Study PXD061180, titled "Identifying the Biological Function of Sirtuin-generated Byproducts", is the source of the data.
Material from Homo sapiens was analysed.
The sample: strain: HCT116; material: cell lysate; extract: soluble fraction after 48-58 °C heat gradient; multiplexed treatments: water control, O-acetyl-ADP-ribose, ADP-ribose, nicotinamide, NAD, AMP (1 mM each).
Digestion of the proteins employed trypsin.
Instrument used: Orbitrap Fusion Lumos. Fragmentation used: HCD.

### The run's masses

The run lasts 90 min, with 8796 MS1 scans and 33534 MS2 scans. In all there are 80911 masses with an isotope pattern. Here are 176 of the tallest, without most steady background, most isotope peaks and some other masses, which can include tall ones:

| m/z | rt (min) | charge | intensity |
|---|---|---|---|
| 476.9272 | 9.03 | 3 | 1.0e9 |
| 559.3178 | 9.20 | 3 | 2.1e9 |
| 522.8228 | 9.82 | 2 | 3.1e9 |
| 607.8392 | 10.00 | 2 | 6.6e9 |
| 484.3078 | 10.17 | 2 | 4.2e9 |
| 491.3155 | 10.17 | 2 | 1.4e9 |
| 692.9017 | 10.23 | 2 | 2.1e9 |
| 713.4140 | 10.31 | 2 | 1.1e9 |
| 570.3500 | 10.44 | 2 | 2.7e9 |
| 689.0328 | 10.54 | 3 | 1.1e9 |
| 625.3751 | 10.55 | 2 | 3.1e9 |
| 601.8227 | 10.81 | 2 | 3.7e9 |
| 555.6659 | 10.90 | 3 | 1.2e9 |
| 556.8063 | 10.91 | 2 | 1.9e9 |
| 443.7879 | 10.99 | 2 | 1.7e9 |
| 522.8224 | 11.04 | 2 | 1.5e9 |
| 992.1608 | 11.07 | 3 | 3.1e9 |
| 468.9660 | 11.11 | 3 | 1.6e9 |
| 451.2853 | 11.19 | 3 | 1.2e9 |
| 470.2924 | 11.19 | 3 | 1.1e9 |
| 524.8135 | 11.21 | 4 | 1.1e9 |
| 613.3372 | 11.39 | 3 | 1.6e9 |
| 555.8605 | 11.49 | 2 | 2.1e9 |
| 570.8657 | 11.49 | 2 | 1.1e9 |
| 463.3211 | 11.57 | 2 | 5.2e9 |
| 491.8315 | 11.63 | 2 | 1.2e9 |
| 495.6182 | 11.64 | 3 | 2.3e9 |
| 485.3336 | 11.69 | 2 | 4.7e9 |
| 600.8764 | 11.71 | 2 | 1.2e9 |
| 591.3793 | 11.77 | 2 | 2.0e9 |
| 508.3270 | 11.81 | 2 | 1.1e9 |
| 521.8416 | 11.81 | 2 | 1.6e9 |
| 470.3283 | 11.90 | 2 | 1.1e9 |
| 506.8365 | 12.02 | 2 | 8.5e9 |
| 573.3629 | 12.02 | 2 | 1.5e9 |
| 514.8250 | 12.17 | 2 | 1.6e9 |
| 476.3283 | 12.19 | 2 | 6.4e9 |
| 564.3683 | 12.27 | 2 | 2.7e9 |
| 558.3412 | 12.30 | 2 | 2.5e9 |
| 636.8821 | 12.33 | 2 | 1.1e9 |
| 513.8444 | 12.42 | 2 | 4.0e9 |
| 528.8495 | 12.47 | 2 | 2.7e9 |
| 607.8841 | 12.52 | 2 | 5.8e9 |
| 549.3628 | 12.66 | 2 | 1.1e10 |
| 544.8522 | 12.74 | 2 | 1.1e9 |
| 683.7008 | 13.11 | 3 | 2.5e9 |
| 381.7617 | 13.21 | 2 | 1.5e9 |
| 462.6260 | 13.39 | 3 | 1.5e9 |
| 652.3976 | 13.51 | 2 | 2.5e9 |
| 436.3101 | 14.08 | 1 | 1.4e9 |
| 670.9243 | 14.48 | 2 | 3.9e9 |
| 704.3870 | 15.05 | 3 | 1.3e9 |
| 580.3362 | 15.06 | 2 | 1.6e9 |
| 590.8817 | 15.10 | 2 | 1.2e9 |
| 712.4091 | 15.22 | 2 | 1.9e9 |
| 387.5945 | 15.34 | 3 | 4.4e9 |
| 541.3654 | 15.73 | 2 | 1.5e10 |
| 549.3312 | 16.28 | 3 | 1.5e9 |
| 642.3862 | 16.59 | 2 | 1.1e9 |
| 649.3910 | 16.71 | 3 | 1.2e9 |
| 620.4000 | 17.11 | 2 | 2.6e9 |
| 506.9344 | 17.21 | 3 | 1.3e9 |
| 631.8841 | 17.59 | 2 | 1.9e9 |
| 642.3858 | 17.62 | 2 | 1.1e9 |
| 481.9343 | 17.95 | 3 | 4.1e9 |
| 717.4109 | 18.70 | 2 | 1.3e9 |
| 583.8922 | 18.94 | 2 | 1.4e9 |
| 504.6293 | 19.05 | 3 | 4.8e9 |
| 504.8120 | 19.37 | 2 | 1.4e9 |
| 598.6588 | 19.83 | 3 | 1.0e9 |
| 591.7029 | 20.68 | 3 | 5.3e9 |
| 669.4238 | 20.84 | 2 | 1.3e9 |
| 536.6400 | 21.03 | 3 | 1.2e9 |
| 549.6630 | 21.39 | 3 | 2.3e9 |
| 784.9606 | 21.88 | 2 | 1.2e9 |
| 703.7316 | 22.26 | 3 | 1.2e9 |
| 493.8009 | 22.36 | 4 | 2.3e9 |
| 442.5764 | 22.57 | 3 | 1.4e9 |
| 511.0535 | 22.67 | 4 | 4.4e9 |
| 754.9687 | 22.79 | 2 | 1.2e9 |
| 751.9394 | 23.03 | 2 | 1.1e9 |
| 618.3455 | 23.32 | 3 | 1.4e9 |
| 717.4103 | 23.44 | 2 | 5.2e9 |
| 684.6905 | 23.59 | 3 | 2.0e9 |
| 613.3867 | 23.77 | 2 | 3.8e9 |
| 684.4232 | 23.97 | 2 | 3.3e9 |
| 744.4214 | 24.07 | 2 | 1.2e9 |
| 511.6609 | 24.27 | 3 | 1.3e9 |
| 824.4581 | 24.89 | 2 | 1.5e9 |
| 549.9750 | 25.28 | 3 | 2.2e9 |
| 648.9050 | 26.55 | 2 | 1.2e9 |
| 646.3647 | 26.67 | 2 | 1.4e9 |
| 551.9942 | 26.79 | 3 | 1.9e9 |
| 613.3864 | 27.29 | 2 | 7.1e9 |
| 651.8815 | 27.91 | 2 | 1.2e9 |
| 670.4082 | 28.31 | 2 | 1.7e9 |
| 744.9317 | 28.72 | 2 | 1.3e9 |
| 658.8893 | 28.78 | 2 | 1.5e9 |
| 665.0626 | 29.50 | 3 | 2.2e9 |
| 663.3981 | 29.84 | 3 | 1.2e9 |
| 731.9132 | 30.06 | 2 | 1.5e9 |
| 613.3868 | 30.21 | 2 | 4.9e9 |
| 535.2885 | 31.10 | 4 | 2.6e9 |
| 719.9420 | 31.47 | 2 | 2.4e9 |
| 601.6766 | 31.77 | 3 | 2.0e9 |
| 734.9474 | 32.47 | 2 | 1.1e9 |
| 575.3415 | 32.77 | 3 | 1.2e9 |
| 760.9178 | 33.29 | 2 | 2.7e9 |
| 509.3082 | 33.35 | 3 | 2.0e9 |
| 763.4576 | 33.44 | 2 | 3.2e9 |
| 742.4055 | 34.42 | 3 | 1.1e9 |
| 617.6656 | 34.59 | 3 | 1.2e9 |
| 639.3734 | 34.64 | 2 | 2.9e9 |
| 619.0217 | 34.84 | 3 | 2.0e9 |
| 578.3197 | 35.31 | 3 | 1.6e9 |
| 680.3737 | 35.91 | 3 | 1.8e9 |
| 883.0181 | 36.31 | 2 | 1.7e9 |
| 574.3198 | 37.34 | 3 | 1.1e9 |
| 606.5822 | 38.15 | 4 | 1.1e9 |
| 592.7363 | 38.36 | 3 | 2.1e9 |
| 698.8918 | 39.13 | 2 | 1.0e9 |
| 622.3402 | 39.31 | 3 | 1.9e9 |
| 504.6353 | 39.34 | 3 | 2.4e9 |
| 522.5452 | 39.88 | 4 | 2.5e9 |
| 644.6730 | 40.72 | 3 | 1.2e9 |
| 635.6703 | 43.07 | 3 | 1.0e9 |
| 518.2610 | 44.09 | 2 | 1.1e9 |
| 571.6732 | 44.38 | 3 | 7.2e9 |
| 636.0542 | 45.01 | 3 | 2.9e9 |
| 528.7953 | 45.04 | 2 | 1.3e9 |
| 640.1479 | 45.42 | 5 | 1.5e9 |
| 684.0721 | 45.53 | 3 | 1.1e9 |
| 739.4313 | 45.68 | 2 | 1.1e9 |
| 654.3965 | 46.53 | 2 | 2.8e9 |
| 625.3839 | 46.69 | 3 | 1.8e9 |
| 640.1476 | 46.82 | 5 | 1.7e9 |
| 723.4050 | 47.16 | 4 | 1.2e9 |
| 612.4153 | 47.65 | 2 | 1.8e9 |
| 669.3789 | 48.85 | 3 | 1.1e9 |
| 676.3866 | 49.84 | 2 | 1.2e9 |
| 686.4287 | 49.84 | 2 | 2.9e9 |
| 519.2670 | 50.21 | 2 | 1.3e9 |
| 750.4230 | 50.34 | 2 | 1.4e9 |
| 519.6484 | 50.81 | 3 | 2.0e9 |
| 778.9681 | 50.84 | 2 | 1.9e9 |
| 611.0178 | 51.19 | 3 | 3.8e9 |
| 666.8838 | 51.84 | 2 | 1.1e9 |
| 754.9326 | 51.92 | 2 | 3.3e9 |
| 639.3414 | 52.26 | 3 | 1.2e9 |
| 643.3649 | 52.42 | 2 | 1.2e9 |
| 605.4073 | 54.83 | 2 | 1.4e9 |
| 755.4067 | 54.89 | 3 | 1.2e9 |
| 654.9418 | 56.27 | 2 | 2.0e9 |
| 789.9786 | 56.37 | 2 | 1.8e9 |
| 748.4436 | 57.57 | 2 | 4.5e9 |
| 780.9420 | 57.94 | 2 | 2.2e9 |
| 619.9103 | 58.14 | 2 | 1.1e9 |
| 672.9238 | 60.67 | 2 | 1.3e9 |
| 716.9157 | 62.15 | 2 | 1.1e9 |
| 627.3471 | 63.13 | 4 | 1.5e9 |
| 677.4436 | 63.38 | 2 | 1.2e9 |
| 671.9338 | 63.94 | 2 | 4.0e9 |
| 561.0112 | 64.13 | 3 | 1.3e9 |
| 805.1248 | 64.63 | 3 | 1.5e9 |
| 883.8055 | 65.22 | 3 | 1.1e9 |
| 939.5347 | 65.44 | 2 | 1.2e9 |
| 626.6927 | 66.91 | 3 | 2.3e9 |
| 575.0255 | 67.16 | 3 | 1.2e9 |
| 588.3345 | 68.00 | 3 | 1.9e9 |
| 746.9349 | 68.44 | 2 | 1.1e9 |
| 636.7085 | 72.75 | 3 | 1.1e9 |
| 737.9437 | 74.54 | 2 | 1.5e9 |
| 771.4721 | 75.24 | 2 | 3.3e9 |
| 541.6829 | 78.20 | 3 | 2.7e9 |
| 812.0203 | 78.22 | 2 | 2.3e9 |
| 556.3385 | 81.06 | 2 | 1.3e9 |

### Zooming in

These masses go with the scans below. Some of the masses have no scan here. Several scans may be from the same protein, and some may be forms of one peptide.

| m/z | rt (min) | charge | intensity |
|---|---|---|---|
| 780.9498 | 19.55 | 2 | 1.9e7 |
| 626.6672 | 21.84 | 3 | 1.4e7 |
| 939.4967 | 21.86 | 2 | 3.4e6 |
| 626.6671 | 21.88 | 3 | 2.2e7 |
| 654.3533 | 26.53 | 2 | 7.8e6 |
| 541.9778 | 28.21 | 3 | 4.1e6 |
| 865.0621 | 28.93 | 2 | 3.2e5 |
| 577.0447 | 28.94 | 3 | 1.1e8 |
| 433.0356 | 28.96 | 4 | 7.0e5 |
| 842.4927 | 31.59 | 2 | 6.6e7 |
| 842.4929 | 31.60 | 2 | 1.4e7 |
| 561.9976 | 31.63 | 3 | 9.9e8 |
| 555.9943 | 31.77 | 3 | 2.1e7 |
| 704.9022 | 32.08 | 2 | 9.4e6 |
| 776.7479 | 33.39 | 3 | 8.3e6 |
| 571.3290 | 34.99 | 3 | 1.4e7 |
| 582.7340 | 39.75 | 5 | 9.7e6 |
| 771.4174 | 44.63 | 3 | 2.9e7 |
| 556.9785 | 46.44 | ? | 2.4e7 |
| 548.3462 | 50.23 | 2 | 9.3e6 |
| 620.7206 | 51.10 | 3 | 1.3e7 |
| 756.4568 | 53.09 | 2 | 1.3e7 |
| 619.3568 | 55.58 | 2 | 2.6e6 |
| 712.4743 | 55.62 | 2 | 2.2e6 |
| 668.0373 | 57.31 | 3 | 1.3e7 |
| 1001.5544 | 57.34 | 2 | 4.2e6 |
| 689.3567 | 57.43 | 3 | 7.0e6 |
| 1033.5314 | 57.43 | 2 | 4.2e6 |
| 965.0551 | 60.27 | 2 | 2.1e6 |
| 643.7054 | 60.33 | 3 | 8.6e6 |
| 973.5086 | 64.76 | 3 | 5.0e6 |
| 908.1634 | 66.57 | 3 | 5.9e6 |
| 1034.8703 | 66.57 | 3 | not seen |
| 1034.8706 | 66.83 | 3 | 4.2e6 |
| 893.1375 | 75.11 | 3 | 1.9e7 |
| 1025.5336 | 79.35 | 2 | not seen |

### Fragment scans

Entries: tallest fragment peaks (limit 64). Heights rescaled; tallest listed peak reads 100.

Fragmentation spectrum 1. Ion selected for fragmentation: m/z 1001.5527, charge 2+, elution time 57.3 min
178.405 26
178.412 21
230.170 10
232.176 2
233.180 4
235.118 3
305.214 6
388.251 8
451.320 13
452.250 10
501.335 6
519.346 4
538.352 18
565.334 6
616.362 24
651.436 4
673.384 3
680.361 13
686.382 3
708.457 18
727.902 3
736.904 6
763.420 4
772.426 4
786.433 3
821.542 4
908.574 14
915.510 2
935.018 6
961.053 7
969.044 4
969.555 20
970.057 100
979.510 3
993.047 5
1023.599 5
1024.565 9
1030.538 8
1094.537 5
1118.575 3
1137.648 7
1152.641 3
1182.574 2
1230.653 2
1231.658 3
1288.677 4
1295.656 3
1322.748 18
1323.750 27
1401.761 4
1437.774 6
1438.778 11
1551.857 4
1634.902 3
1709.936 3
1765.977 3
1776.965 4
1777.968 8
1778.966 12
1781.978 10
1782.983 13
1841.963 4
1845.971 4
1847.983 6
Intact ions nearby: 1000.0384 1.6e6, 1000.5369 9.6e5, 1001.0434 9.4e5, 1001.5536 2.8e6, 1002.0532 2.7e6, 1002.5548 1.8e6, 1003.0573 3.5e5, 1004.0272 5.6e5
Leading candidate: [+304.2071]-M[+15.9949]LN[+0.9840]GLEDSIGLSK[+304.2071]
Probability: 0.99
Annotated peaks: 305.214 intact tag; 451.320 y_1; 452.250 b_1; 501.335 b_2-CH4SO; 538.352 y_2; 565.334 b_2; 616.362 b_3-CH4SO; 651.436 y_3; 673.384 b_4-CH4SO; 680.361 b_3; 708.457 y_4; 821.542 y_5; 908.574 y_6; 915.510 b_6-CH4SO; 969.555 p-CH4SO^2; 979.510 b_6; 993.047 p-NH3^2; 1023.599 y_7; 1030.538 b_7-CH4SO; 1094.537 b_7; 1152.641 y_8; 1230.653 b_9-CH4SO; 1322.748 y_10; 1323.750 y_10 iso1; 1437.774 y_11; 1438.778 y_11 iso1

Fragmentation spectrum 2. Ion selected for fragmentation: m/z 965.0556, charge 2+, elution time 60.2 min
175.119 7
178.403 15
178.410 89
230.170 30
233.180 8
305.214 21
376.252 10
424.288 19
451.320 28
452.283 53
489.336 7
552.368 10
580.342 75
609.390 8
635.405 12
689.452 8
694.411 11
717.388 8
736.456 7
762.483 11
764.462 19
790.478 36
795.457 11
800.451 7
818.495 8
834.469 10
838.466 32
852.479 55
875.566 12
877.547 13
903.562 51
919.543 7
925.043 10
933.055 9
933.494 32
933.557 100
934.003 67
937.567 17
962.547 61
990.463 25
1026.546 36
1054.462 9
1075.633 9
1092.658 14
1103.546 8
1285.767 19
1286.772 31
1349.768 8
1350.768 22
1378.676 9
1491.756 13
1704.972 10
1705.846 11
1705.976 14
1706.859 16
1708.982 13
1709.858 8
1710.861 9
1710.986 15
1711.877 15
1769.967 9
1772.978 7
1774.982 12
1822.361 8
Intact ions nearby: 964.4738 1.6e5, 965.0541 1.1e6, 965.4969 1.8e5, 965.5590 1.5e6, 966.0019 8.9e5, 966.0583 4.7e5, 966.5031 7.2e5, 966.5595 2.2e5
Leading candidate: [+304.2071]-FQPLLPETM[+15.9949]TK[+304.2071]
Probability: 0.99
Annotated peaks: 305.214 intact tag; 424.288 a_1; 451.320 y_1; 452.283 b_1; 552.368 y_2; 580.342 b_2; 635.405 y_3-CH4SO; 736.456 y_4-CH4SO; 762.483 a_4; 790.478 b_4; 800.451 y_4; 875.566 a_5; 903.562 b_5; 933.055 p-CH4SO^2; 962.547 y_6-CH4SO; 1026.546 y_6; 1075.633 y_7-CH4SO; 1285.767 y_9-CH4SO; 1349.768 y_9

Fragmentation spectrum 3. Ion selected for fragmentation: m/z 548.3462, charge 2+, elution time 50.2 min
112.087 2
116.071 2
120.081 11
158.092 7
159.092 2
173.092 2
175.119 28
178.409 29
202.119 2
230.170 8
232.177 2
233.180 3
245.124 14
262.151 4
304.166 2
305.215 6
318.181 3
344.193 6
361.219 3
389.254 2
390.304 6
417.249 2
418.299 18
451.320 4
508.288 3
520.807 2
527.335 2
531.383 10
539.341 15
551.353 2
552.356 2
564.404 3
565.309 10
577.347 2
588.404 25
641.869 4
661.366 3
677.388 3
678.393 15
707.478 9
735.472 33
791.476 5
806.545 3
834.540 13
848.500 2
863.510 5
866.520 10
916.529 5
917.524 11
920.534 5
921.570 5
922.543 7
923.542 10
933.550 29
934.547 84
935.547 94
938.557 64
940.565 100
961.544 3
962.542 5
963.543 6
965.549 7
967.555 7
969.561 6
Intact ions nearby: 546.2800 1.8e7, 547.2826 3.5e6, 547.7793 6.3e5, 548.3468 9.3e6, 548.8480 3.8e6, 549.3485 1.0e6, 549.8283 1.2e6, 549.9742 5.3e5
Leading candidate: [+304.2071]-LIGFVSR
Probability: 0.99
Annotated peaks: 112.087 Imm-R-NH3; 120.081 Imm-F; 158.092 y_1-NH3; 175.119 y_1; 245.124 y_2-NH3; 262.151 y_2; 304.166 internal GFV; 305.215 intact tag; 318.181 internal IGF; 344.193 y_3-NH3; 361.219 y_3; 390.304 a_1; 417.249 internal IGFV; 418.299 b_1; 508.288 y_4; 531.383 b_2; 539.341 p-H2O^2; 565.309 y_5; 588.404 b_3; 661.366 y_6-NH3; 678.393 y_6; 707.478 a_4; 735.472 b_4; 806.545 a_5; 834.540 b_5; 921.570 b_6

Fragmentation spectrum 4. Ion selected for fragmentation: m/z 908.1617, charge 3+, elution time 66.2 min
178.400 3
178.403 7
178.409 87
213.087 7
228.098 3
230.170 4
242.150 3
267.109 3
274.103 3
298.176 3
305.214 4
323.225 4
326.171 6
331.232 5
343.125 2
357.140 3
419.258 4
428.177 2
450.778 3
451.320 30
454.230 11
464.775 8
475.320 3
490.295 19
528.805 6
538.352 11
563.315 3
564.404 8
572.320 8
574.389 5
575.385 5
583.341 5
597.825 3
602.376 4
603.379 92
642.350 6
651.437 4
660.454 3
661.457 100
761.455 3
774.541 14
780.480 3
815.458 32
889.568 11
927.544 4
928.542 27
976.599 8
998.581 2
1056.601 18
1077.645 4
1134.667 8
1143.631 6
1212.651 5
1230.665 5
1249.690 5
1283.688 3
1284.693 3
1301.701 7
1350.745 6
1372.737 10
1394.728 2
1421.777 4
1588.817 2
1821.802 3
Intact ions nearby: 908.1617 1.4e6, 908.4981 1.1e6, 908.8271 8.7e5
Leading candidate: [+304.2071]-NALPDIQSSAATDGTSDLPLK[+304.2071]
Probability: 0.99
Annotated peaks: 213.087 internal PD; 242.150 internal IQ; 274.103 internal TDG; 305.214 intact tag; 326.171 internal LPD; 331.232 y_3^2; 419.258 b_1; 451.320 y_1; 454.230 internal PDIQ; 490.295 b_2; 564.404 y_2; 575.385 a_3; 603.379 b_3; 661.457 y_3; 774.541 y_4; 815.458 b_5; 889.568 y_5; 928.542 b_6; 976.599 y_6; 1056.601 b_7; 1077.645 y_7; 1134.667 y_8; 1143.631 b_8; 1212.651 b_9-H2O; 1230.665 b_9; 1249.690 y_9; 1283.688 b_10-H2O; 1284.693 b_10-H2O iso1; 1301.701 b_10; 1350.745 y_10; 1372.737 b_11; 1421.777 y_11; 1588.817 b_13

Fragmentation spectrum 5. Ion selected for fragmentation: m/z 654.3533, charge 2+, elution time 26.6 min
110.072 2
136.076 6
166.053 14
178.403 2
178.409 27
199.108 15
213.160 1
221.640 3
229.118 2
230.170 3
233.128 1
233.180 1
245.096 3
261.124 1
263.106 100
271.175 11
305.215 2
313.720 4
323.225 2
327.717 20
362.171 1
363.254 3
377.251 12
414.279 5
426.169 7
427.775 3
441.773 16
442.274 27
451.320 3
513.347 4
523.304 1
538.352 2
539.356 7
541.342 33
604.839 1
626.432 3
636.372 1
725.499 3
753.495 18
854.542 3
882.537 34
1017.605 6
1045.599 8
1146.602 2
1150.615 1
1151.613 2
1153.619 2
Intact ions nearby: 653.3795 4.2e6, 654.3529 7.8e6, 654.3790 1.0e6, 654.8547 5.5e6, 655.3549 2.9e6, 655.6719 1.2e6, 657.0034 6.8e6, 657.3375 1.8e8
Leading candidate: [+304.2071]-HVLVEYPM[+15.9949]
Probability: 0.99
Annotated peaks: 110.072 Imm-H; 136.076 Imm-Y; 166.053 y_1; 199.108 y_2-CH4SO; 213.160 internal VL; 229.118 internal VE; 233.128 internal YP-CO; 245.096 y_2-H2O; 261.124 internal YP; 263.106 y_2; 305.215 intact tag; 362.171 y_3-CH4SO; 377.251 b_4^2; 414.279 a_1; 426.169 y_3; 441.773 b_5^2; 442.274 b_1; 513.347 a_2; 523.304 b_6^2; 541.342 b_2; 626.432 a_3; 725.499 a_4; 753.495 b_4; 854.542 a_5; 882.537 b_5; 1017.605 a_6; 1045.599 b_6

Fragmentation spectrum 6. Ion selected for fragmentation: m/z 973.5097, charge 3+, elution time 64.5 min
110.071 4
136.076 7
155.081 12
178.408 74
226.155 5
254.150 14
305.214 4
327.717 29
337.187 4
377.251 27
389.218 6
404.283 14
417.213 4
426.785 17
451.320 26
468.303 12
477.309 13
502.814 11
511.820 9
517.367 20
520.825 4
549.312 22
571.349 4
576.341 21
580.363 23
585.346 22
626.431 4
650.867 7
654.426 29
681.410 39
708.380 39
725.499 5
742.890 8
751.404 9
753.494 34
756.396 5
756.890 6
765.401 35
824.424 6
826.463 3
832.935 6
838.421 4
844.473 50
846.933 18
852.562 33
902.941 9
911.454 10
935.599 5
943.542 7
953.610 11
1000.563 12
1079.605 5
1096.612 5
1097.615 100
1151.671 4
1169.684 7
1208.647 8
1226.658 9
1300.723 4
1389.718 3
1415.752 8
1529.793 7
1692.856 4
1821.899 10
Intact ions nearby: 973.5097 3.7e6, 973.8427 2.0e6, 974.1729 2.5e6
Leading candidate: [+304.2071]-VIHVVTSEMDNYEPGVYTEK[+304.2071]
Probability: 0.99
Annotated peaks: 110.071 Imm-H; 136.076 Imm-Y; 155.081 internal PG; 254.150 internal PGV; 305.214 intact tag; 327.717 b_3^2; 377.251 b_4^2; 404.283 b_1; 417.213 internal PGVY; 426.785 b_5^2; 451.320 y_1; 468.303 b_6-H2O^2; 477.309 b_6^2; 511.820 b_7-H2O^2; 517.367 b_2; 520.825 b_7^2; 549.312 y_7^2; 576.341 b_8-H2O^2; 580.363 y_2; 585.346 b_8^2; 626.431 a_3; 650.867 b_9^2; 654.426 b_3; 681.410 y_3; 708.380 b_10^2; 725.499 a_4; 753.494 b_4; 756.396 b_11-H2O^2; 756.890 b_11-NH3^2; 765.401 b_11^2; 826.463 y_4-H2O; 838.421 b_12-NH3^2; 844.473 y_4; 846.933 b_12^2; 852.562 b_5; 902.941 b_13-NH3^2; 911.454 b_13^2; 935.599 b_6-H2O; 943.542 y_5; 953.610 b_6; 1000.563 y_6; 1079.605 y_7-H2O; 1097.615 y_7; 1151.671 b_8-H2O; 1169.684 b_8; 1208.647 y_8-H2O; 1226.658 y_8; 1300.723 b_9; 1389.718 y_9; 1415.752 b_10; 1529.793 b_11; 1692.856 b_12; 1821.899 b_13

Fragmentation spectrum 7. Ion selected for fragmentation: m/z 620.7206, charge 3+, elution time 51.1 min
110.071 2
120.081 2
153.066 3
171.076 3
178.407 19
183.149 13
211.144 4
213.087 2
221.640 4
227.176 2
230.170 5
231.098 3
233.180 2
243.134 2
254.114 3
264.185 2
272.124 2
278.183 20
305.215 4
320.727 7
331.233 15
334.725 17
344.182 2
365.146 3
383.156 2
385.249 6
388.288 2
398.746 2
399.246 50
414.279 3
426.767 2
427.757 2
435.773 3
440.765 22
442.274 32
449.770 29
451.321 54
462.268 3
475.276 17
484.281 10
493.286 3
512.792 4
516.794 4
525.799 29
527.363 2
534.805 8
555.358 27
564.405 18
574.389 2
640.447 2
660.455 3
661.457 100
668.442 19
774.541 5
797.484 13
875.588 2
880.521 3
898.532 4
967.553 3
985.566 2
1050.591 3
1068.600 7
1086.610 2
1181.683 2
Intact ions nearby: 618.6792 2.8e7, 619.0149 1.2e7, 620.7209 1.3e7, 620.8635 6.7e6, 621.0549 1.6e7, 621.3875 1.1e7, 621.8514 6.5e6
Leading candidate: [+304.2071]-HLLETSTLPIK[+304.2071]
Probability: 0.99
Annotated peaks: 110.071 Imm-H; 183.149 internal LP-CO; 211.144 internal LP; 213.087 internal ET-H2O; 221.640 b_1^2; 227.176 internal LL; 231.098 internal ET; 243.134 internal LE; 278.183 b_2^2; 305.215 intact tag; 331.233 y_3^2; 334.725 b_3^2; 344.182 internal LET; 399.246 b_4^2; 414.279 a_1; 440.765 b_5-H2O^2; 442.274 b_1; 449.770 b_5^2; 451.321 y_1; 484.281 b_6-H2O^2; 493.286 b_6^2; 527.363 a_2; 534.805 b_7-H2O^2; 555.358 b_2; 564.405 y_2; 640.447 a_3; 661.457 y_3; 668.442 b_3; 774.541 y_4; 797.484 b_4; 875.588 y_5; 880.521 b_5-H2O; 898.532 b_5; 967.553 b_6-H2O; 985.566 b_6; 1068.600 b_7-H2O; 1086.610 b_7; 1181.683 b_8-H2O

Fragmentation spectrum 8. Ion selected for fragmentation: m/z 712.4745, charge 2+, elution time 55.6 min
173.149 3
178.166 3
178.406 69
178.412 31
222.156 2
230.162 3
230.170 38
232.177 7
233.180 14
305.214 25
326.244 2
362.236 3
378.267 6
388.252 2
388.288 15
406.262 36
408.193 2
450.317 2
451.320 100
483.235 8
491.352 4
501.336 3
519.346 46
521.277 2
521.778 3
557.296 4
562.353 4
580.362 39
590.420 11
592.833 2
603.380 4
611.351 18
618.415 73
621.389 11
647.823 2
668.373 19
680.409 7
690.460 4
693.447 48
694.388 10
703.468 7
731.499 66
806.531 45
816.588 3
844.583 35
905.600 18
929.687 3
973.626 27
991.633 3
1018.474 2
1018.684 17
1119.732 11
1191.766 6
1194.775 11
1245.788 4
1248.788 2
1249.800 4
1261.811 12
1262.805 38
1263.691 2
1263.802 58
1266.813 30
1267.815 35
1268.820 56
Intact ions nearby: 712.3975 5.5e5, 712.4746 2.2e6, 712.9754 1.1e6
Leading candidate: [+304.2071]-TLVIIEK[+304.2071]
Probability: 0.99
Annotated peaks: 305.214 intact tag; 326.244 internal LVI; 378.267 a_1; 406.262 b_1; 451.320 y_1; 491.352 a_2; 501.336 b_2-H2O; 519.346 b_2; 562.353 y_2-H2O; 580.362 y_2; 590.420 a_3; 618.415 b_3; 693.447 y_3; 703.468 p-H2O^2; 731.499 b_4; 806.531 y_4; 816.588 a_5; 844.583 b_5; 905.600 y_5; 973.626 b_6; 1018.684 y_6

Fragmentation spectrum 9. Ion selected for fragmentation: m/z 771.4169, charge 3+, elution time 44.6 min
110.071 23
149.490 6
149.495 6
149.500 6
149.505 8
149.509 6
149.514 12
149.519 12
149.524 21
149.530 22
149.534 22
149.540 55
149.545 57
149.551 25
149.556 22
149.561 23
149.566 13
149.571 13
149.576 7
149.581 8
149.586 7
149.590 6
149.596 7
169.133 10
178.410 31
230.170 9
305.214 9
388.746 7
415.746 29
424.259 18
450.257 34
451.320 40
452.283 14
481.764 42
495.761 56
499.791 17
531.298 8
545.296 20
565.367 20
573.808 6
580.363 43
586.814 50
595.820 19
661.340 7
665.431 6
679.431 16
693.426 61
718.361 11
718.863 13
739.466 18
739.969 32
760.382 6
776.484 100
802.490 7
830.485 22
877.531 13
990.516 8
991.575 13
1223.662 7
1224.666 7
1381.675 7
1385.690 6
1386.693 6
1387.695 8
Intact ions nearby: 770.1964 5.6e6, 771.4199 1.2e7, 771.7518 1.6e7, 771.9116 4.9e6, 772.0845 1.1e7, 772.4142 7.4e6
Leading candidate: [+304.2071]-FLQHC[+57.0215]VTMNTPVEK[+304.2071]
Probability: 0.99
Annotated peaks: 110.071 Imm-H; 305.214 intact tag; 388.746 y_4^2; 415.746 b_4^2; 451.320 y_1; 452.283 b_1; 495.761 b_5^2; 545.296 b_6^2; 565.367 b_2; 580.363 y_2; 586.814 b_7-H2O^2; 595.820 b_7^2; 661.340 b_8^2; 665.431 a_3; 679.431 y_3; 693.426 b_3; 718.361 b_9^2; 718.863 b_9^2 iso1; 776.484 y_4; 802.490 a_4; 830.485 b_4; 877.531 y_5; 990.516 b_5; 991.575 y_6; 1223.662 y_8; 1224.666 y_8 iso1

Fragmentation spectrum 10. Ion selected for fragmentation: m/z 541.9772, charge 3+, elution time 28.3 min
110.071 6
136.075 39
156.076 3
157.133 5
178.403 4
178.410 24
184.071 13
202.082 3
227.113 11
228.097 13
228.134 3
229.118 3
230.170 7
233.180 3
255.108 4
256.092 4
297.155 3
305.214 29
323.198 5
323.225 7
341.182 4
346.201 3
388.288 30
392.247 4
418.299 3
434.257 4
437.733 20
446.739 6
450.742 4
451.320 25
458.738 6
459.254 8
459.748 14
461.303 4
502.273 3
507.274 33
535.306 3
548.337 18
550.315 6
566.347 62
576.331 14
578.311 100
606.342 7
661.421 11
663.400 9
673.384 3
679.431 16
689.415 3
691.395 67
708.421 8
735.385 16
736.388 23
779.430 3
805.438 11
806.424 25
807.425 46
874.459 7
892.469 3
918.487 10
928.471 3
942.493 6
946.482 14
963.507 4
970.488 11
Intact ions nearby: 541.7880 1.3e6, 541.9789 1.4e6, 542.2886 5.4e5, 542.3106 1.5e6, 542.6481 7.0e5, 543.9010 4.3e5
Leading candidate: [+304.2071]-SDALNSAID[-18.0106]K[+304.2071]
Probability: 0.40
Could also be: [+304.2071]-SDALNS[-18.0106]AIDK[+304.2071] (0.35); another sequence or form (0.25)
Localization is not certain.
Annotated peaks, taking the likeliest candidate: 305.214 intact tag; 392.247 b_1; 451.320 y_1; 507.274 b_2; 548.337 y_2; 550.315 a_3; 578.311 b_3; 661.421 y_3; 663.400 a_4; 673.384 b_4-H2O; 691.395 b_4; 805.438 b_5; 874.459 b_6-H2O; 892.469 b_6; 946.482 b_7-NH3; 963.507 b_7

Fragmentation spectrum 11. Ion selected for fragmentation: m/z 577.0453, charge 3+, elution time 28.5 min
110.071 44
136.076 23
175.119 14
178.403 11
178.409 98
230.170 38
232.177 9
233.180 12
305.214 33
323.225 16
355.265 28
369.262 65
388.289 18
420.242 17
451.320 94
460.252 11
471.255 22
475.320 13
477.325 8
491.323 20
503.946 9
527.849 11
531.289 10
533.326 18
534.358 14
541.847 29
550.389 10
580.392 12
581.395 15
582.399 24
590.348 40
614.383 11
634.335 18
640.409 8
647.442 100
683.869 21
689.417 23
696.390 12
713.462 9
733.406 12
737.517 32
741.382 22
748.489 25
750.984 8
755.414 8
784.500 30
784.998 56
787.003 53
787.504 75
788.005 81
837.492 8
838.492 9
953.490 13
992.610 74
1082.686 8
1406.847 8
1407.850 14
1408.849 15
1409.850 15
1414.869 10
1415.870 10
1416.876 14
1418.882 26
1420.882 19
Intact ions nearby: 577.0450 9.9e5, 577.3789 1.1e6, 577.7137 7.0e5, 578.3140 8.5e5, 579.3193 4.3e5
Leading candidate: [+304.2071]-K[+304.2071]PFTPVK[+304.2071]
Probability: 0.99
Annotated peaks: 305.214 intact tag; 369.262 b_1^2; 451.320 y_1; 491.323 b_3^2; 541.847 b_4^2; 550.389 y_2; 647.442 y_3; 737.517 b_1; 748.489 y_4; 992.610 y_6; 1082.686 b_4

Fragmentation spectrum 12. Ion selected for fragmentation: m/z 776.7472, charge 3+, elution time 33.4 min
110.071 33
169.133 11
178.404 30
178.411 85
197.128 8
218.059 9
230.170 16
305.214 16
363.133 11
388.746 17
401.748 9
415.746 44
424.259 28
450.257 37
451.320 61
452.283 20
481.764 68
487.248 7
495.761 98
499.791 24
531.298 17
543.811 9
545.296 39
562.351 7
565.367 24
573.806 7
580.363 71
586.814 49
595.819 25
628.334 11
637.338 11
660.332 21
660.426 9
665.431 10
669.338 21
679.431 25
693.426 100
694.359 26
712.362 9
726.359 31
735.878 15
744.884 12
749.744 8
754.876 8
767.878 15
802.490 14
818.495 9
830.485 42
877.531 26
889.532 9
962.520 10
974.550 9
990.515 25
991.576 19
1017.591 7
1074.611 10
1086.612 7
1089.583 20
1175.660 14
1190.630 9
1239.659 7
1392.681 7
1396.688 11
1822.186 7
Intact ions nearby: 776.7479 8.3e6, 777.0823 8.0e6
Relative to scan 9, the neutral mass is about 15.99 Da heavier. Shared peaks include that scan's b_6^2, b_7^2, y_1, y_2, y_3, y_4^2, y_5 and y_6. Shifted by that mass, divided by the ion's charge: that scan's b_8^2 to 669.338, b_9^2 to 726.359, y_8 to 1239.659.
Leading candidate: [+304.2071]-FLQHC[+57.0215]VTM[+15.9949]NTPVEK[+304.2071]
Probability: 0.99
Annotated peaks: 110.071 Imm-H; 169.133 internal PV-CO; 197.128 internal PV; 305.214 intact tag; 363.133 internal TM[+15.9949]N; 388.746 y_4^2; 415.746 b_4^2; 451.320 y_1; 452.283 b_1; 487.248 b_5-NH3^2; 495.761 b_5^2; 545.296 b_6^2; 562.351 y_2-H2O; 565.367 b_2; 580.363 y_2; 586.814 b_7-H2O^2; 595.819 b_7^2; 660.332 b_8-H2O^2; 665.431 a_3; 669.338 b_8^2; 679.431 y_3; 693.426 b_3; 726.359 b_9^2; 767.878 b_10-H2O^2; 802.490 a_4; 830.485 b_4; 877.531 y_5; 962.520 a_5; 974.550 y_6-NH3; 990.515 b_5; 991.576 y_6; 1074.611 y_7-CH4SO; 1089.583 b_6; 1175.660 y_8-CH4SO; 1190.630 b_7; 1239.659 y_8

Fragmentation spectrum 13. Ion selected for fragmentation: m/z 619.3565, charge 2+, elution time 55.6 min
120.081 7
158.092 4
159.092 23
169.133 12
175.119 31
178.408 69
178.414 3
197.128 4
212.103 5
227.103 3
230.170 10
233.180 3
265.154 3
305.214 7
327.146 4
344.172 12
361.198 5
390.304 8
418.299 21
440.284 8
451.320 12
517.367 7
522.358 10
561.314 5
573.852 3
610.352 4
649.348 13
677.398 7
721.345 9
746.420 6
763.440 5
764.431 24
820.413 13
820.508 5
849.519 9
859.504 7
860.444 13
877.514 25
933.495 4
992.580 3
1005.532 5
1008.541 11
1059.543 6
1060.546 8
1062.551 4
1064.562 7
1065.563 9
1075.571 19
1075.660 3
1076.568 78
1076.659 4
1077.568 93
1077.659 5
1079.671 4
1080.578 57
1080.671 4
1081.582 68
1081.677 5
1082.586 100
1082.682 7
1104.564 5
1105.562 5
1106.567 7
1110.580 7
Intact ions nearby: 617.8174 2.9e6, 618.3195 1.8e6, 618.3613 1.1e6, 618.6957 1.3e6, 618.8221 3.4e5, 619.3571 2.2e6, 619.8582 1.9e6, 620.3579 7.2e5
Leading candidate: [+304.2071]-LVC[+57.0215]SLWR
Probability: 0.99
Annotated peaks: 158.092 y_1-NH3; 159.092 Imm-W; 175.119 y_1; 305.214 intact tag; 344.172 y_2-NH3; 361.198 y_2; 390.304 a_1; 418.299 b_1; 517.367 b_2; 561.314 y_4; 610.352 p-H2O^2; 677.398 b_3; 721.345 y_5; 746.420 b_4-H2O; 764.431 b_4; 820.413 y_6; 849.519 a_5; 859.504 b_5-H2O; 877.514 b_5

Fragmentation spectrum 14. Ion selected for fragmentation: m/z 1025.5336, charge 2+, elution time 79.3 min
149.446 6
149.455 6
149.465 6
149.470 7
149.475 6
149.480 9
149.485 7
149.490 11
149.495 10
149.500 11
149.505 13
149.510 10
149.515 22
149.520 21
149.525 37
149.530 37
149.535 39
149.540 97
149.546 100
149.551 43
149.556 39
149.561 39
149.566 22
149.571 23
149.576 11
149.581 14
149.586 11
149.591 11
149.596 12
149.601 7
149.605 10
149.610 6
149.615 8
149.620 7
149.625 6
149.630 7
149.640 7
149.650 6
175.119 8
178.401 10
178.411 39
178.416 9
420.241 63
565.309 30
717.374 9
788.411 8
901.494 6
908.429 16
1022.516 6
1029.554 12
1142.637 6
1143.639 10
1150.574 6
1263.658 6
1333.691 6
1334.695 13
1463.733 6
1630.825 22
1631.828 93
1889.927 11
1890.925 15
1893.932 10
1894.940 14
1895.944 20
Leading candidate: [+304.2071]-DPAEALQLPMDYVQR
Probability: 0.99
Annotated peaks: 175.119 y_1; 420.241 b_1; 565.309 y_4; 717.374 b_4; 788.411 b_5; 901.494 b_6; 908.429 y_7; 1029.554 b_7; 1142.637 b_8; 1333.691 y_11; 1630.825 y_14

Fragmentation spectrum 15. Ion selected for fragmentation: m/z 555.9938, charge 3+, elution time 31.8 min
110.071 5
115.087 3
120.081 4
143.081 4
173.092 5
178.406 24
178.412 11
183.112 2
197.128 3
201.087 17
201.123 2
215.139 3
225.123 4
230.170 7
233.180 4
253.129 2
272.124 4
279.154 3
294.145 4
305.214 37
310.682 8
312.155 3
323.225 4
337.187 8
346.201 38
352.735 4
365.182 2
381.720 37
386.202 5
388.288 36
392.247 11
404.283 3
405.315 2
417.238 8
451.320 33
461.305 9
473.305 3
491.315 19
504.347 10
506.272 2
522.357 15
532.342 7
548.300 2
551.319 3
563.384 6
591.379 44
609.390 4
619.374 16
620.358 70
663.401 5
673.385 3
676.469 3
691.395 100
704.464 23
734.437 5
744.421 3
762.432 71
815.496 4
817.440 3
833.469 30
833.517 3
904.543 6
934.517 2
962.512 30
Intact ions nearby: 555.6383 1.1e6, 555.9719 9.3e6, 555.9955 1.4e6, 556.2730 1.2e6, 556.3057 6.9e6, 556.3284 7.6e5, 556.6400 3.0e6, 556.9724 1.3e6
Leading candidate: [+304.2071]-SVEAAAELS[-18.0106]AK[+304.2071]
Probability: 0.90
Annotated peaks: 115.087 internal AA-CO; 143.081 internal AA; 173.092 internal EA-CO; 183.112 internal LS[-18.0106]; 201.087 internal EA; 272.124 internal EAA; 294.145 internal ELS[-18.0106]-H2O; 305.214 intact tag; 312.155 internal ELS[-18.0106]; 352.735 y_4^2; 392.247 b_1; 451.320 y_1; 473.305 b_2-H2O; 491.315 b_2; 504.347 y_2-H2O; 522.357 y_2; 591.379 y_3; 620.358 b_3; 663.401 a_4; 673.385 b_4-H2O; 691.395 b_4; 704.464 y_4; 734.437 a_5; 744.421 b_5-H2O; 762.432 b_5; 815.496 y_5-H2O; 833.469 b_6; 904.543 y_6; 934.517 a_7; 962.512 b_7

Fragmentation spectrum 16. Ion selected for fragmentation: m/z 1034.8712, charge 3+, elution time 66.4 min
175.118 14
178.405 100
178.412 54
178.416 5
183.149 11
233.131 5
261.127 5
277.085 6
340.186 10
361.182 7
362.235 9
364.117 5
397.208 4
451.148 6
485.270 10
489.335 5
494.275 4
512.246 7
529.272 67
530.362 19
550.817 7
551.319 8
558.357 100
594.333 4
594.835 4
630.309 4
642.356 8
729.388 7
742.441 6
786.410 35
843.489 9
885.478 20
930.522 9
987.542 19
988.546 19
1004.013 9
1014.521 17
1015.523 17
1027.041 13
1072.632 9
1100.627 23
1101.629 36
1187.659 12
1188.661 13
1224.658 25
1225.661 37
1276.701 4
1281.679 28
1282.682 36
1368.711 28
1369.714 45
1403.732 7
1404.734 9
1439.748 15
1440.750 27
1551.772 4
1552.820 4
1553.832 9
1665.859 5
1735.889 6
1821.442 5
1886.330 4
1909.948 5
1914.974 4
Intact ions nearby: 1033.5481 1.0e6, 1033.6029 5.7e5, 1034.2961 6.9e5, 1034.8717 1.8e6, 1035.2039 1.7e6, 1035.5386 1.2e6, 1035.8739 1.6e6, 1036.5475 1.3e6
Leading candidate: [+304.2071]-GPVPSTSGISSEM[+15.9949]LASGPIEVGSLPAGER
Probability: 0.99
Annotated peaks: 175.118 y_1; 233.131 internal M[+15.9949]L-CO; 261.127 internal M[+15.9949]L; 277.085 internal EM[+15.9949]; 340.186 internal PIE; 361.182 y_3; 362.235 b_1; 364.117 internal SEM[+15.9949]; 397.208 internal GPIE; 451.148 internal SSEM[+15.9949]; 512.246 y_5-NH3; 529.272 y_5; 530.362 a_3; 558.357 b_3; 642.356 y_6; 729.388 y_7; 742.441 b_5; 786.410 y_8; 843.489 b_6; 885.478 y_9; 930.522 b_7; 987.542 b_8; 988.546 b_8 iso1; 1014.521 y_10; 1015.523 y_10 iso1; 1072.632 a_9; 1100.627 b_9; 1187.659 b_10; 1188.661 b_10 iso1; 1224.658 y_12; 1225.661 y_12 iso1; 1281.679 y_13; 1282.682 y_13 iso1; 1368.711 y_14; 1369.714 y_14 iso1; 1403.732 b_12; 1404.734 b_12 iso1; 1439.748 y_15; 1552.820 y_16

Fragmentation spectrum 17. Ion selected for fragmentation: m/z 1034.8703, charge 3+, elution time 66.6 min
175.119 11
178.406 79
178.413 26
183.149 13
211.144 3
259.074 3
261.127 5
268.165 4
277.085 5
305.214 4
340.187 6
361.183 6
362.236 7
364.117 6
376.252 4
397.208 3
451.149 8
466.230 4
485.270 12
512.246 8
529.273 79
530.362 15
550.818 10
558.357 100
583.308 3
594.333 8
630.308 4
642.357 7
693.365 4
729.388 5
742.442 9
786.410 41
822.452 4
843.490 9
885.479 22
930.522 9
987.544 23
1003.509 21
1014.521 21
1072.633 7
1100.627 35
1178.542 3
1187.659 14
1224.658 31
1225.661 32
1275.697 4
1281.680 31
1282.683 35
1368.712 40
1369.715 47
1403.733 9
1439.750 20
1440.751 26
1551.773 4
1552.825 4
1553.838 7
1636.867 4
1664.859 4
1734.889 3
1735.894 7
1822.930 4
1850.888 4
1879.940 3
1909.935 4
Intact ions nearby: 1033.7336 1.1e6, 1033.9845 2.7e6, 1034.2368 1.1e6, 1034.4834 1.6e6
The same precursor as scan 16 and at about the same time. Recurring here: scan 16's y_8, y_9, y_10, y_12, y_13, y_14, y_15 and y_16.
Leading candidate: [+304.2071]-GPVPSTSGISSEM[+15.9949]LASGPIEVGSLPAGER
Probability: 0.99
Annotated peaks: 175.119 y_1; 183.149 internal PI-CO; 211.144 internal PI; 259.074 internal EM[+15.9949]-H2O; 261.127 internal M[+15.9949]L; 268.165 internal GPI; 277.085 internal EM[+15.9949]; 305.214 intact tag; 340.187 internal PIE; 361.183 y_3; 362.236 b_1; 364.117 internal SEM[+15.9949]; 397.208 internal GPIE; 451.149 internal SSEM[+15.9949]; 512.246 y_5-NH3; 529.273 y_5; 530.362 a_3; 558.357 b_3; 583.308 internal PIEVGS; 642.357 y_6; 729.388 y_7; 742.442 b_5; 786.410 y_8; 843.490 b_6; 885.479 y_9; 930.522 b_7; 987.544 b_8; 1014.521 y_10; 1072.633 a_9; 1100.627 b_9; 1187.659 b_10; 1224.658 y_12; 1225.661 y_12 iso1; 1281.680 y_13; 1282.683 y_13 iso1; 1368.712 y_14; 1369.715 y_14 iso1; 1403.733 b_12; 1439.750 y_15; 1440.751 y_15 iso1; 1552.825 y_16; 1553.838 y_16 iso1; 1734.889 b_15; 1735.894 b_15 iso1

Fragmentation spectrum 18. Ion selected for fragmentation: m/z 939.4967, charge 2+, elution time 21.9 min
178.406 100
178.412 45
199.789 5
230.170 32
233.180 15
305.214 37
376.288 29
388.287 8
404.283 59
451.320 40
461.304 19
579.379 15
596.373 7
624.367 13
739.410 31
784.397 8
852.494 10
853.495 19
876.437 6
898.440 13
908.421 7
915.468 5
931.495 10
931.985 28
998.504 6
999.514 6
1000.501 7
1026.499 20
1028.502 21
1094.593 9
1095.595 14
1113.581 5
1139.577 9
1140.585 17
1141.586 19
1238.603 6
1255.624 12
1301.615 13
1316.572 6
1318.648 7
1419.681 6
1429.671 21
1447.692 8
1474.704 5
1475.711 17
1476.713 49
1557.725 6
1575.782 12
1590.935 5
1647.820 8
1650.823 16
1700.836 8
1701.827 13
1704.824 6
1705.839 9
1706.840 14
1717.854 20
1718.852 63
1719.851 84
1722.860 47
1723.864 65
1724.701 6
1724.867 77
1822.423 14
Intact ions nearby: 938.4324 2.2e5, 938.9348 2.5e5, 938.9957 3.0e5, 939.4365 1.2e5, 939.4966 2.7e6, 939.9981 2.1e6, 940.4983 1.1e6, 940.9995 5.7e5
Leading candidate: [+304.2071]-VGYC[+57.0215]NQLC[+57.0215]QK[+304.2071]
Probability: 0.99
Annotated peaks: 305.214 intact tag; 376.288 a_1; 404.283 b_1; 451.320 y_1; 461.304 b_2; 579.379 y_2; 596.373 a_3; 624.367 b_3; 739.410 y_3; 784.397 b_4; 852.494 y_4; 898.440 b_5; 998.504 a_6; 999.514 a_6 iso1; 1026.499 b_6; 1094.593 y_6; 1139.577 b_7; 1474.704 y_9

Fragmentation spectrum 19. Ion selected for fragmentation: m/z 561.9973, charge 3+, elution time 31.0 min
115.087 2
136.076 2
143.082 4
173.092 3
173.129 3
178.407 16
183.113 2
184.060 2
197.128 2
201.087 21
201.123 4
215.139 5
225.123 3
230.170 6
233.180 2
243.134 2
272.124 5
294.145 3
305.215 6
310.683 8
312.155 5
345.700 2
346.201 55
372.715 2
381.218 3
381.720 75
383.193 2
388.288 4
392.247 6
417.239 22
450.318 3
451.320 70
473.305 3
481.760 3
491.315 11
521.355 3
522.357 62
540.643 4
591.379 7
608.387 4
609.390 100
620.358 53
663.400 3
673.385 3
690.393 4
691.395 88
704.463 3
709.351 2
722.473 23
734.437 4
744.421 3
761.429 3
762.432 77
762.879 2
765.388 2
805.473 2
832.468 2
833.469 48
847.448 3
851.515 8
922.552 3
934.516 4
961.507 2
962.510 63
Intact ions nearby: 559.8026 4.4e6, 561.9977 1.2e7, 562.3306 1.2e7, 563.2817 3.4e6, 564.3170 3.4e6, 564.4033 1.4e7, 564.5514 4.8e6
Against scan 15, this peptide measures about 18.01 Da heavier. Recurring here: that scan's b_2, b_3, b_4, b_5, b_6, b_7, y_1 and y_2. Moved by the same mass: scan 15's y_3 to 609.390, y_4 to 722.473, y_6 to 922.552.
Leading candidate: [+304.2071]-SVEAAAELSAK[+304.2071]
Probability: 0.99
Annotated peaks: 115.087 internal AA-CO; 143.082 internal AA; 173.092 internal EA-CO; 173.129 internal LS-CO; 183.113 internal LS-H2O; 201.087 internal EA; 201.123 internal LS; 215.139 internal EL-CO; 225.123 internal EL-H2O; 243.134 internal EL; 272.124 internal EAA; 305.215 intact tag; 392.247 b_1; 451.320 y_1; 473.305 b_2-H2O; 491.315 b_2; 522.357 y_2; 591.379 y_3-H2O; 609.390 y_3; 620.358 b_3; 663.400 a_4; 673.385 b_4-H2O; 691.395 b_4; 704.463 y_4-H2O; 722.473 y_4; 734.437 a_5; 744.421 b_5-H2O; 762.432 b_5; 805.473 a_6; 833.469 b_6; 851.515 y_5; 922.552 y_6; 934.516 a_7; 962.510 b_7

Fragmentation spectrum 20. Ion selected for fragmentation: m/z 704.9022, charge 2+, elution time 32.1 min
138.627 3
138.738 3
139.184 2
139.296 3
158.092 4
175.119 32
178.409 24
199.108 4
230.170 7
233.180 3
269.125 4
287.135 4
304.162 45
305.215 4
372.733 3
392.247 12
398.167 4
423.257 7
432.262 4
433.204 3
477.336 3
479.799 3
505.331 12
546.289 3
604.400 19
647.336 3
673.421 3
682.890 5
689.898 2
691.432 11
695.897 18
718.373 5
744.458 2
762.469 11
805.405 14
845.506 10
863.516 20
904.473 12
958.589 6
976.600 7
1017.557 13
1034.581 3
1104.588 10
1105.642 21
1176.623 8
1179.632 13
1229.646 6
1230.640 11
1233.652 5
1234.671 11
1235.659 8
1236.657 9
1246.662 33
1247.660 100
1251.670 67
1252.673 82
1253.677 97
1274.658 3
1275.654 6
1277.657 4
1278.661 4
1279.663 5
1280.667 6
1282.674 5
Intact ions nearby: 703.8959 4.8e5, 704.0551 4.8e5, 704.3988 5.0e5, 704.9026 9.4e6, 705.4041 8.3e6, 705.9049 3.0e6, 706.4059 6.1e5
Leading candidate: [+304.2071]-SLVSATLEER
Probability: 0.99
Annotated peaks: 158.092 y_1-NH3; 175.119 y_1; 287.135 y_2-NH3; 304.162 y_2; 305.215 intact tag; 392.247 b_1; 433.204 y_3; 477.336 a_2; 505.331 b_2; 546.289 y_4; 604.400 b_3; 647.336 y_5; 673.421 b_4-H2O; 691.432 b_4; 695.897 p-H2O^2; 718.373 y_6; 744.458 b_5-H2O; 762.469 b_5; 805.405 y_7; 845.506 b_6-H2O; 863.516 b_6; 904.473 y_8; 958.589 b_7-H2O; 976.600 b_7; 1017.557 y_9; 1105.642 b_8

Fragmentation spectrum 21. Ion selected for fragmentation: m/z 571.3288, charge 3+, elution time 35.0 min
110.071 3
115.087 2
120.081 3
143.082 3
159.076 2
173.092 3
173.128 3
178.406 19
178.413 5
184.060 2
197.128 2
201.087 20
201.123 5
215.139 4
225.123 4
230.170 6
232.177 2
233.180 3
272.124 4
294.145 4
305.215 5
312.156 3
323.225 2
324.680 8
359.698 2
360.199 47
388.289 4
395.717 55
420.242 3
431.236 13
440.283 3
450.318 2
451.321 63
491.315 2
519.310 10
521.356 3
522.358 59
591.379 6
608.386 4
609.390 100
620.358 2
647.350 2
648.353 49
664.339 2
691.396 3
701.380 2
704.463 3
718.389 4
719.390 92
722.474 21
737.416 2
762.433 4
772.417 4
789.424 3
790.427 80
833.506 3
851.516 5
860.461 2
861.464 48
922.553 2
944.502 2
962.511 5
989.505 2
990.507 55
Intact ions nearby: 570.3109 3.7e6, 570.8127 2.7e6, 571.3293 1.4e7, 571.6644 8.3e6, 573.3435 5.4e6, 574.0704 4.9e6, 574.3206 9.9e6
Against scan 19, this peptide measures about 27.99 Da heavier. Shared peaks include that scan's y_1, y_2, y_3, y_4, y_5 and y_6. Moved by the same mass: that scan's b_1 to 420.242, b_2 to 519.310, b_3 to 648.353, b_4 to 719.390, b_5 to 790.427.
Leading candidate: [+304.2071]-S[+27.9949]VEAAAELSAK[+304.2071]
Probability: 0.90
Annotated peaks: 115.087 internal AA-CO; 143.082 internal AA; 159.076 internal SA; 173.092 internal EA-CO; 173.128 internal LS-CO; 201.087 internal EA; 201.123 internal LS; 272.124 internal EAA; 305.215 intact tag; 420.242 b_1; 451.321 y_1; 491.315 a_2; 519.310 b_2; 522.358 y_2; 591.379 y_3-H2O; 609.390 y_3; 620.358 a_3; 648.353 b_3; 691.396 a_4; 701.380 b_4-H2O; 704.463 y_4-H2O; 719.390 b_4; 722.474 y_4; 762.433 a_5; 772.417 b_5-H2O; 790.427 b_5; 833.506 y_5-H2O; 851.516 y_5; 861.464 b_6; 922.553 y_6; 962.511 a_7; 990.507 b_7

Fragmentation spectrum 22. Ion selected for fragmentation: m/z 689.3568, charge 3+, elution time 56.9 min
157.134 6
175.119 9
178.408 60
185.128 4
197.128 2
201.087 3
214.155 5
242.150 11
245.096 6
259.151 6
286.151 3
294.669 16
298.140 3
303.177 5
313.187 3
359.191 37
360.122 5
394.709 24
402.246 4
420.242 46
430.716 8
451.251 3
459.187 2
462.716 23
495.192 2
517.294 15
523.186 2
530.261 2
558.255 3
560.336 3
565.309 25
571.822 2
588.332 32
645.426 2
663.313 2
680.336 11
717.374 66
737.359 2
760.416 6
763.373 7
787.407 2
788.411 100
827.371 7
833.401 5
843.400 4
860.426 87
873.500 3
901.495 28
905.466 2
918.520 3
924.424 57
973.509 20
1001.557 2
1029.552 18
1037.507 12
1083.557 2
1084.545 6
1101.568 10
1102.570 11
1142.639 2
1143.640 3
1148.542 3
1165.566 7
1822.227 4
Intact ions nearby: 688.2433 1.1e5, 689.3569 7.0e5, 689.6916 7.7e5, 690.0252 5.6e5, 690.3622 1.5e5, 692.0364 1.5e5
Relative to scan 14, the neutral mass is about 16.00 Da heavier. The peaks in common include that scan's b_1, b_4, b_5, b_6, b_7, b_8, y_1 and y_4. Moved by the same mass: scan 14's y_7 to 924.424.
Leading candidate: [+304.2071]-DPAEALQLPM[+15.9949]DYVQR
Probability: 0.99
Annotated peaks: 157.134 internal AL-CO; 175.119 y_1; 185.128 internal AL; 201.087 internal AE; 214.155 internal LQ-CO; 242.150 internal LQ; 245.096 internal PM[+15.9949]; 286.151 y_2-NH3; 298.140 internal PAE; 303.177 y_2; 313.187 internal ALQ; 360.122 internal PM[+15.9949]D; 402.246 y_3; 420.242 b_1; 430.716 y_7-CH4SO^2; 462.716 y_7^2; 517.294 b_2; 523.186 internal PM[+15.9949]DY; 560.336 a_3; 565.309 y_4; 588.332 b_3; 663.313 y_5-NH3; 680.336 y_5; 717.374 b_4; 760.416 a_5; 763.373 y_6-CH4SO; 788.411 b_5; 827.371 y_6; 860.426 y_7-CH4SO; 873.500 a_6; 901.495 b_6; 924.424 y_7; 973.509 y_8-CH4SO; 1001.557 a_7; 1029.552 b_7; 1037.507 y_8; 1101.568 y_9-CH4SO; 1102.570 y_9-CH4SO iso1; 1142.639 b_8; 1148.542 y_9-NH3; 1165.566 y_9

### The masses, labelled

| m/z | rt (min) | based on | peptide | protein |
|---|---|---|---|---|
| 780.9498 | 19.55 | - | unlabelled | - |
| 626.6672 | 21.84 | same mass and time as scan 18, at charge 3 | [+304.2071]-VGYC[+57.0215]NQLC[+57.0215]QK[+304.2071] | USP19 |
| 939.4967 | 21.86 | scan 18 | [+304.2071]-VGYC[+57.0215]NQLC[+57.0215]QK[+304.2071] | USP19 |
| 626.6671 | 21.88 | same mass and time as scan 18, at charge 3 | [+304.2071]-VGYC[+57.0215]NQLC[+57.0215]QK[+304.2071] | USP19 |
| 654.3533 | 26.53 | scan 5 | [+304.2071]-HVLVEYPM[+15.9949] | BLVRA |
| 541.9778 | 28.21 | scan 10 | [+304.2071]-SDALNSAID[-18.0106]K[+304.2071] (only a guess) | CTNNA1, if the peptide is right |
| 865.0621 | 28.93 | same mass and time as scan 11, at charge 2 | [+304.2071]-K[+304.2071]PFTPVK[+304.2071] | FARSA |
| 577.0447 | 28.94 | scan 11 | [+304.2071]-K[+304.2071]PFTPVK[+304.2071] | FARSA |
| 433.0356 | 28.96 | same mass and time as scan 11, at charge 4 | [+304.2071]-K[+304.2071]PFTPVK[+304.2071] | FARSA |
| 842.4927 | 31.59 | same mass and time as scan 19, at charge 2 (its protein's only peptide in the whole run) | [+304.2071]-SVEAAAELSAK[+304.2071] | PTMS (rests on one peptide) |
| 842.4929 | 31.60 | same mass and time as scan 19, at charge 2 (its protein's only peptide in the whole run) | [+304.2071]-SVEAAAELSAK[+304.2071] | PTMS (rests on one peptide) |
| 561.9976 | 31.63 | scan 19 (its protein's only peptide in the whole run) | [+304.2071]-SVEAAAELSAK[+304.2071] | PTMS (rests on one peptide) |
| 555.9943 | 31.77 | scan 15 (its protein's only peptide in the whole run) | [+304.2071]-SVEAAAELS[-18.0106]AK[+304.2071] | PTMS (rests on one peptide) |
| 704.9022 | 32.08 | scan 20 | [+304.2071]-SLVSATLEER | BLVRA |
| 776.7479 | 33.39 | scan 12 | [+304.2071]-FLQHC[+57.0215]VTM[+15.9949]NTPVEK[+304.2071] | LRPPRC |
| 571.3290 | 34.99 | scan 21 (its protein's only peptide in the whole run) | [+304.2071]-S[+27.9949]VEAAAELSAK[+304.2071] | PTMS (rests on one peptide) |
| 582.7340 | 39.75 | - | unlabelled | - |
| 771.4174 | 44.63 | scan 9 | [+304.2071]-FLQHC[+57.0215]VTMNTPVEK[+304.2071] | LRPPRC |
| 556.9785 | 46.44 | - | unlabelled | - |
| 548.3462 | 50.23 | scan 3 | [+304.2071]-LIGFVSR | BLVRA |
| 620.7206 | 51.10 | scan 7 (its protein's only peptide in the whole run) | [+304.2071]-HLLETSTLPIK[+304.2071] | AFTPH (rests on one peptide) |
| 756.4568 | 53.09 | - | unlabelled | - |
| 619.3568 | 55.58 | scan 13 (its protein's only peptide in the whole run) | [+304.2071]-LVC[+57.0215]SLWR | FBXO6 (or a close relative) (rests on one peptide) |
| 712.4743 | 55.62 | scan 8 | [+304.2071]-TLVIIEK[+304.2071] | PATL1 |
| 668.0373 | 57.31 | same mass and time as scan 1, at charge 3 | [+304.2071]-M[+15.9949]LN[+0.9840]GLEDSIGLSK[+304.2071] | LRPPRC |
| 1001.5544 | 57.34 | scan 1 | [+304.2071]-M[+15.9949]LN[+0.9840]GLEDSIGLSK[+304.2071] | LRPPRC |
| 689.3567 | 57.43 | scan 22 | [+304.2071]-DPAEALQLPM[+15.9949]DYVQR | FARSA |
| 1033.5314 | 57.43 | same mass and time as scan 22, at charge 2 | [+304.2071]-DPAEALQLPM[+15.9949]DYVQR | FARSA |
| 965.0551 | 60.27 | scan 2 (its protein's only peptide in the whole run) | [+304.2071]-FQPLLPETM[+15.9949]TK[+304.2071] | SELENON (rests on one peptide) |
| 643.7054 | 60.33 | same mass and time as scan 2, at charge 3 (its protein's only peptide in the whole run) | [+304.2071]-FQPLLPETM[+15.9949]TK[+304.2071] | SELENON (rests on one peptide) |
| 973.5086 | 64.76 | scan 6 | [+304.2071]-VIHVVTSEMDNYEPGVYTEK[+304.2071] | CTNNA1 |
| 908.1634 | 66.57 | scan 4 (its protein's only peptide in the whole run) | [+304.2071]-NALPDIQSSAATDGTSDLPLK[+304.2071] | PKIB (rests on one peptide) |
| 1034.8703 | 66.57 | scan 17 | [+304.2071]-GPVPSTSGISSEM[+15.9949]LASGPIEVGSLPAGER | USP19 |
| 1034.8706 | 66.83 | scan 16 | [+304.2071]-GPVPSTSGISSEM[+15.9949]LASGPIEVGSLPAGER | USP19 |
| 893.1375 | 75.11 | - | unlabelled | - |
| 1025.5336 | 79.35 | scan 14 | [+304.2071]-DPAEALQLPMDYVQR | FARSA |

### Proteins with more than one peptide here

- Scans 1, 9 and 12: 2 peptides of Leucine-rich PPR motif-containing protein, mitochondrial (LRPPRC, P42704). These scans cover residues 376-389 and 1164-1176 of its 1394 residues.
- Scans 3, 5 and 20: 3 peptides of Biliverdin reductase A (BLVRA, P53004). These scans cover residues 39-45, 93-100 and 184-193 of its 296 residues.
- Scans 11, 14 and 22: 2 peptides of Phenylalanine--tRNA ligase alpha subunit (FARSA, Q9Y285). These scans cover residues 281-295 and 343-349 of its 508 residues.
- Scans 16, 17 and 18: 2 peptides of Ubiquitin carboxyl-terminal hydrolase 19 (USP19, O94966). These scans cover residues 814-823 and 936-964 of its 1318 residues.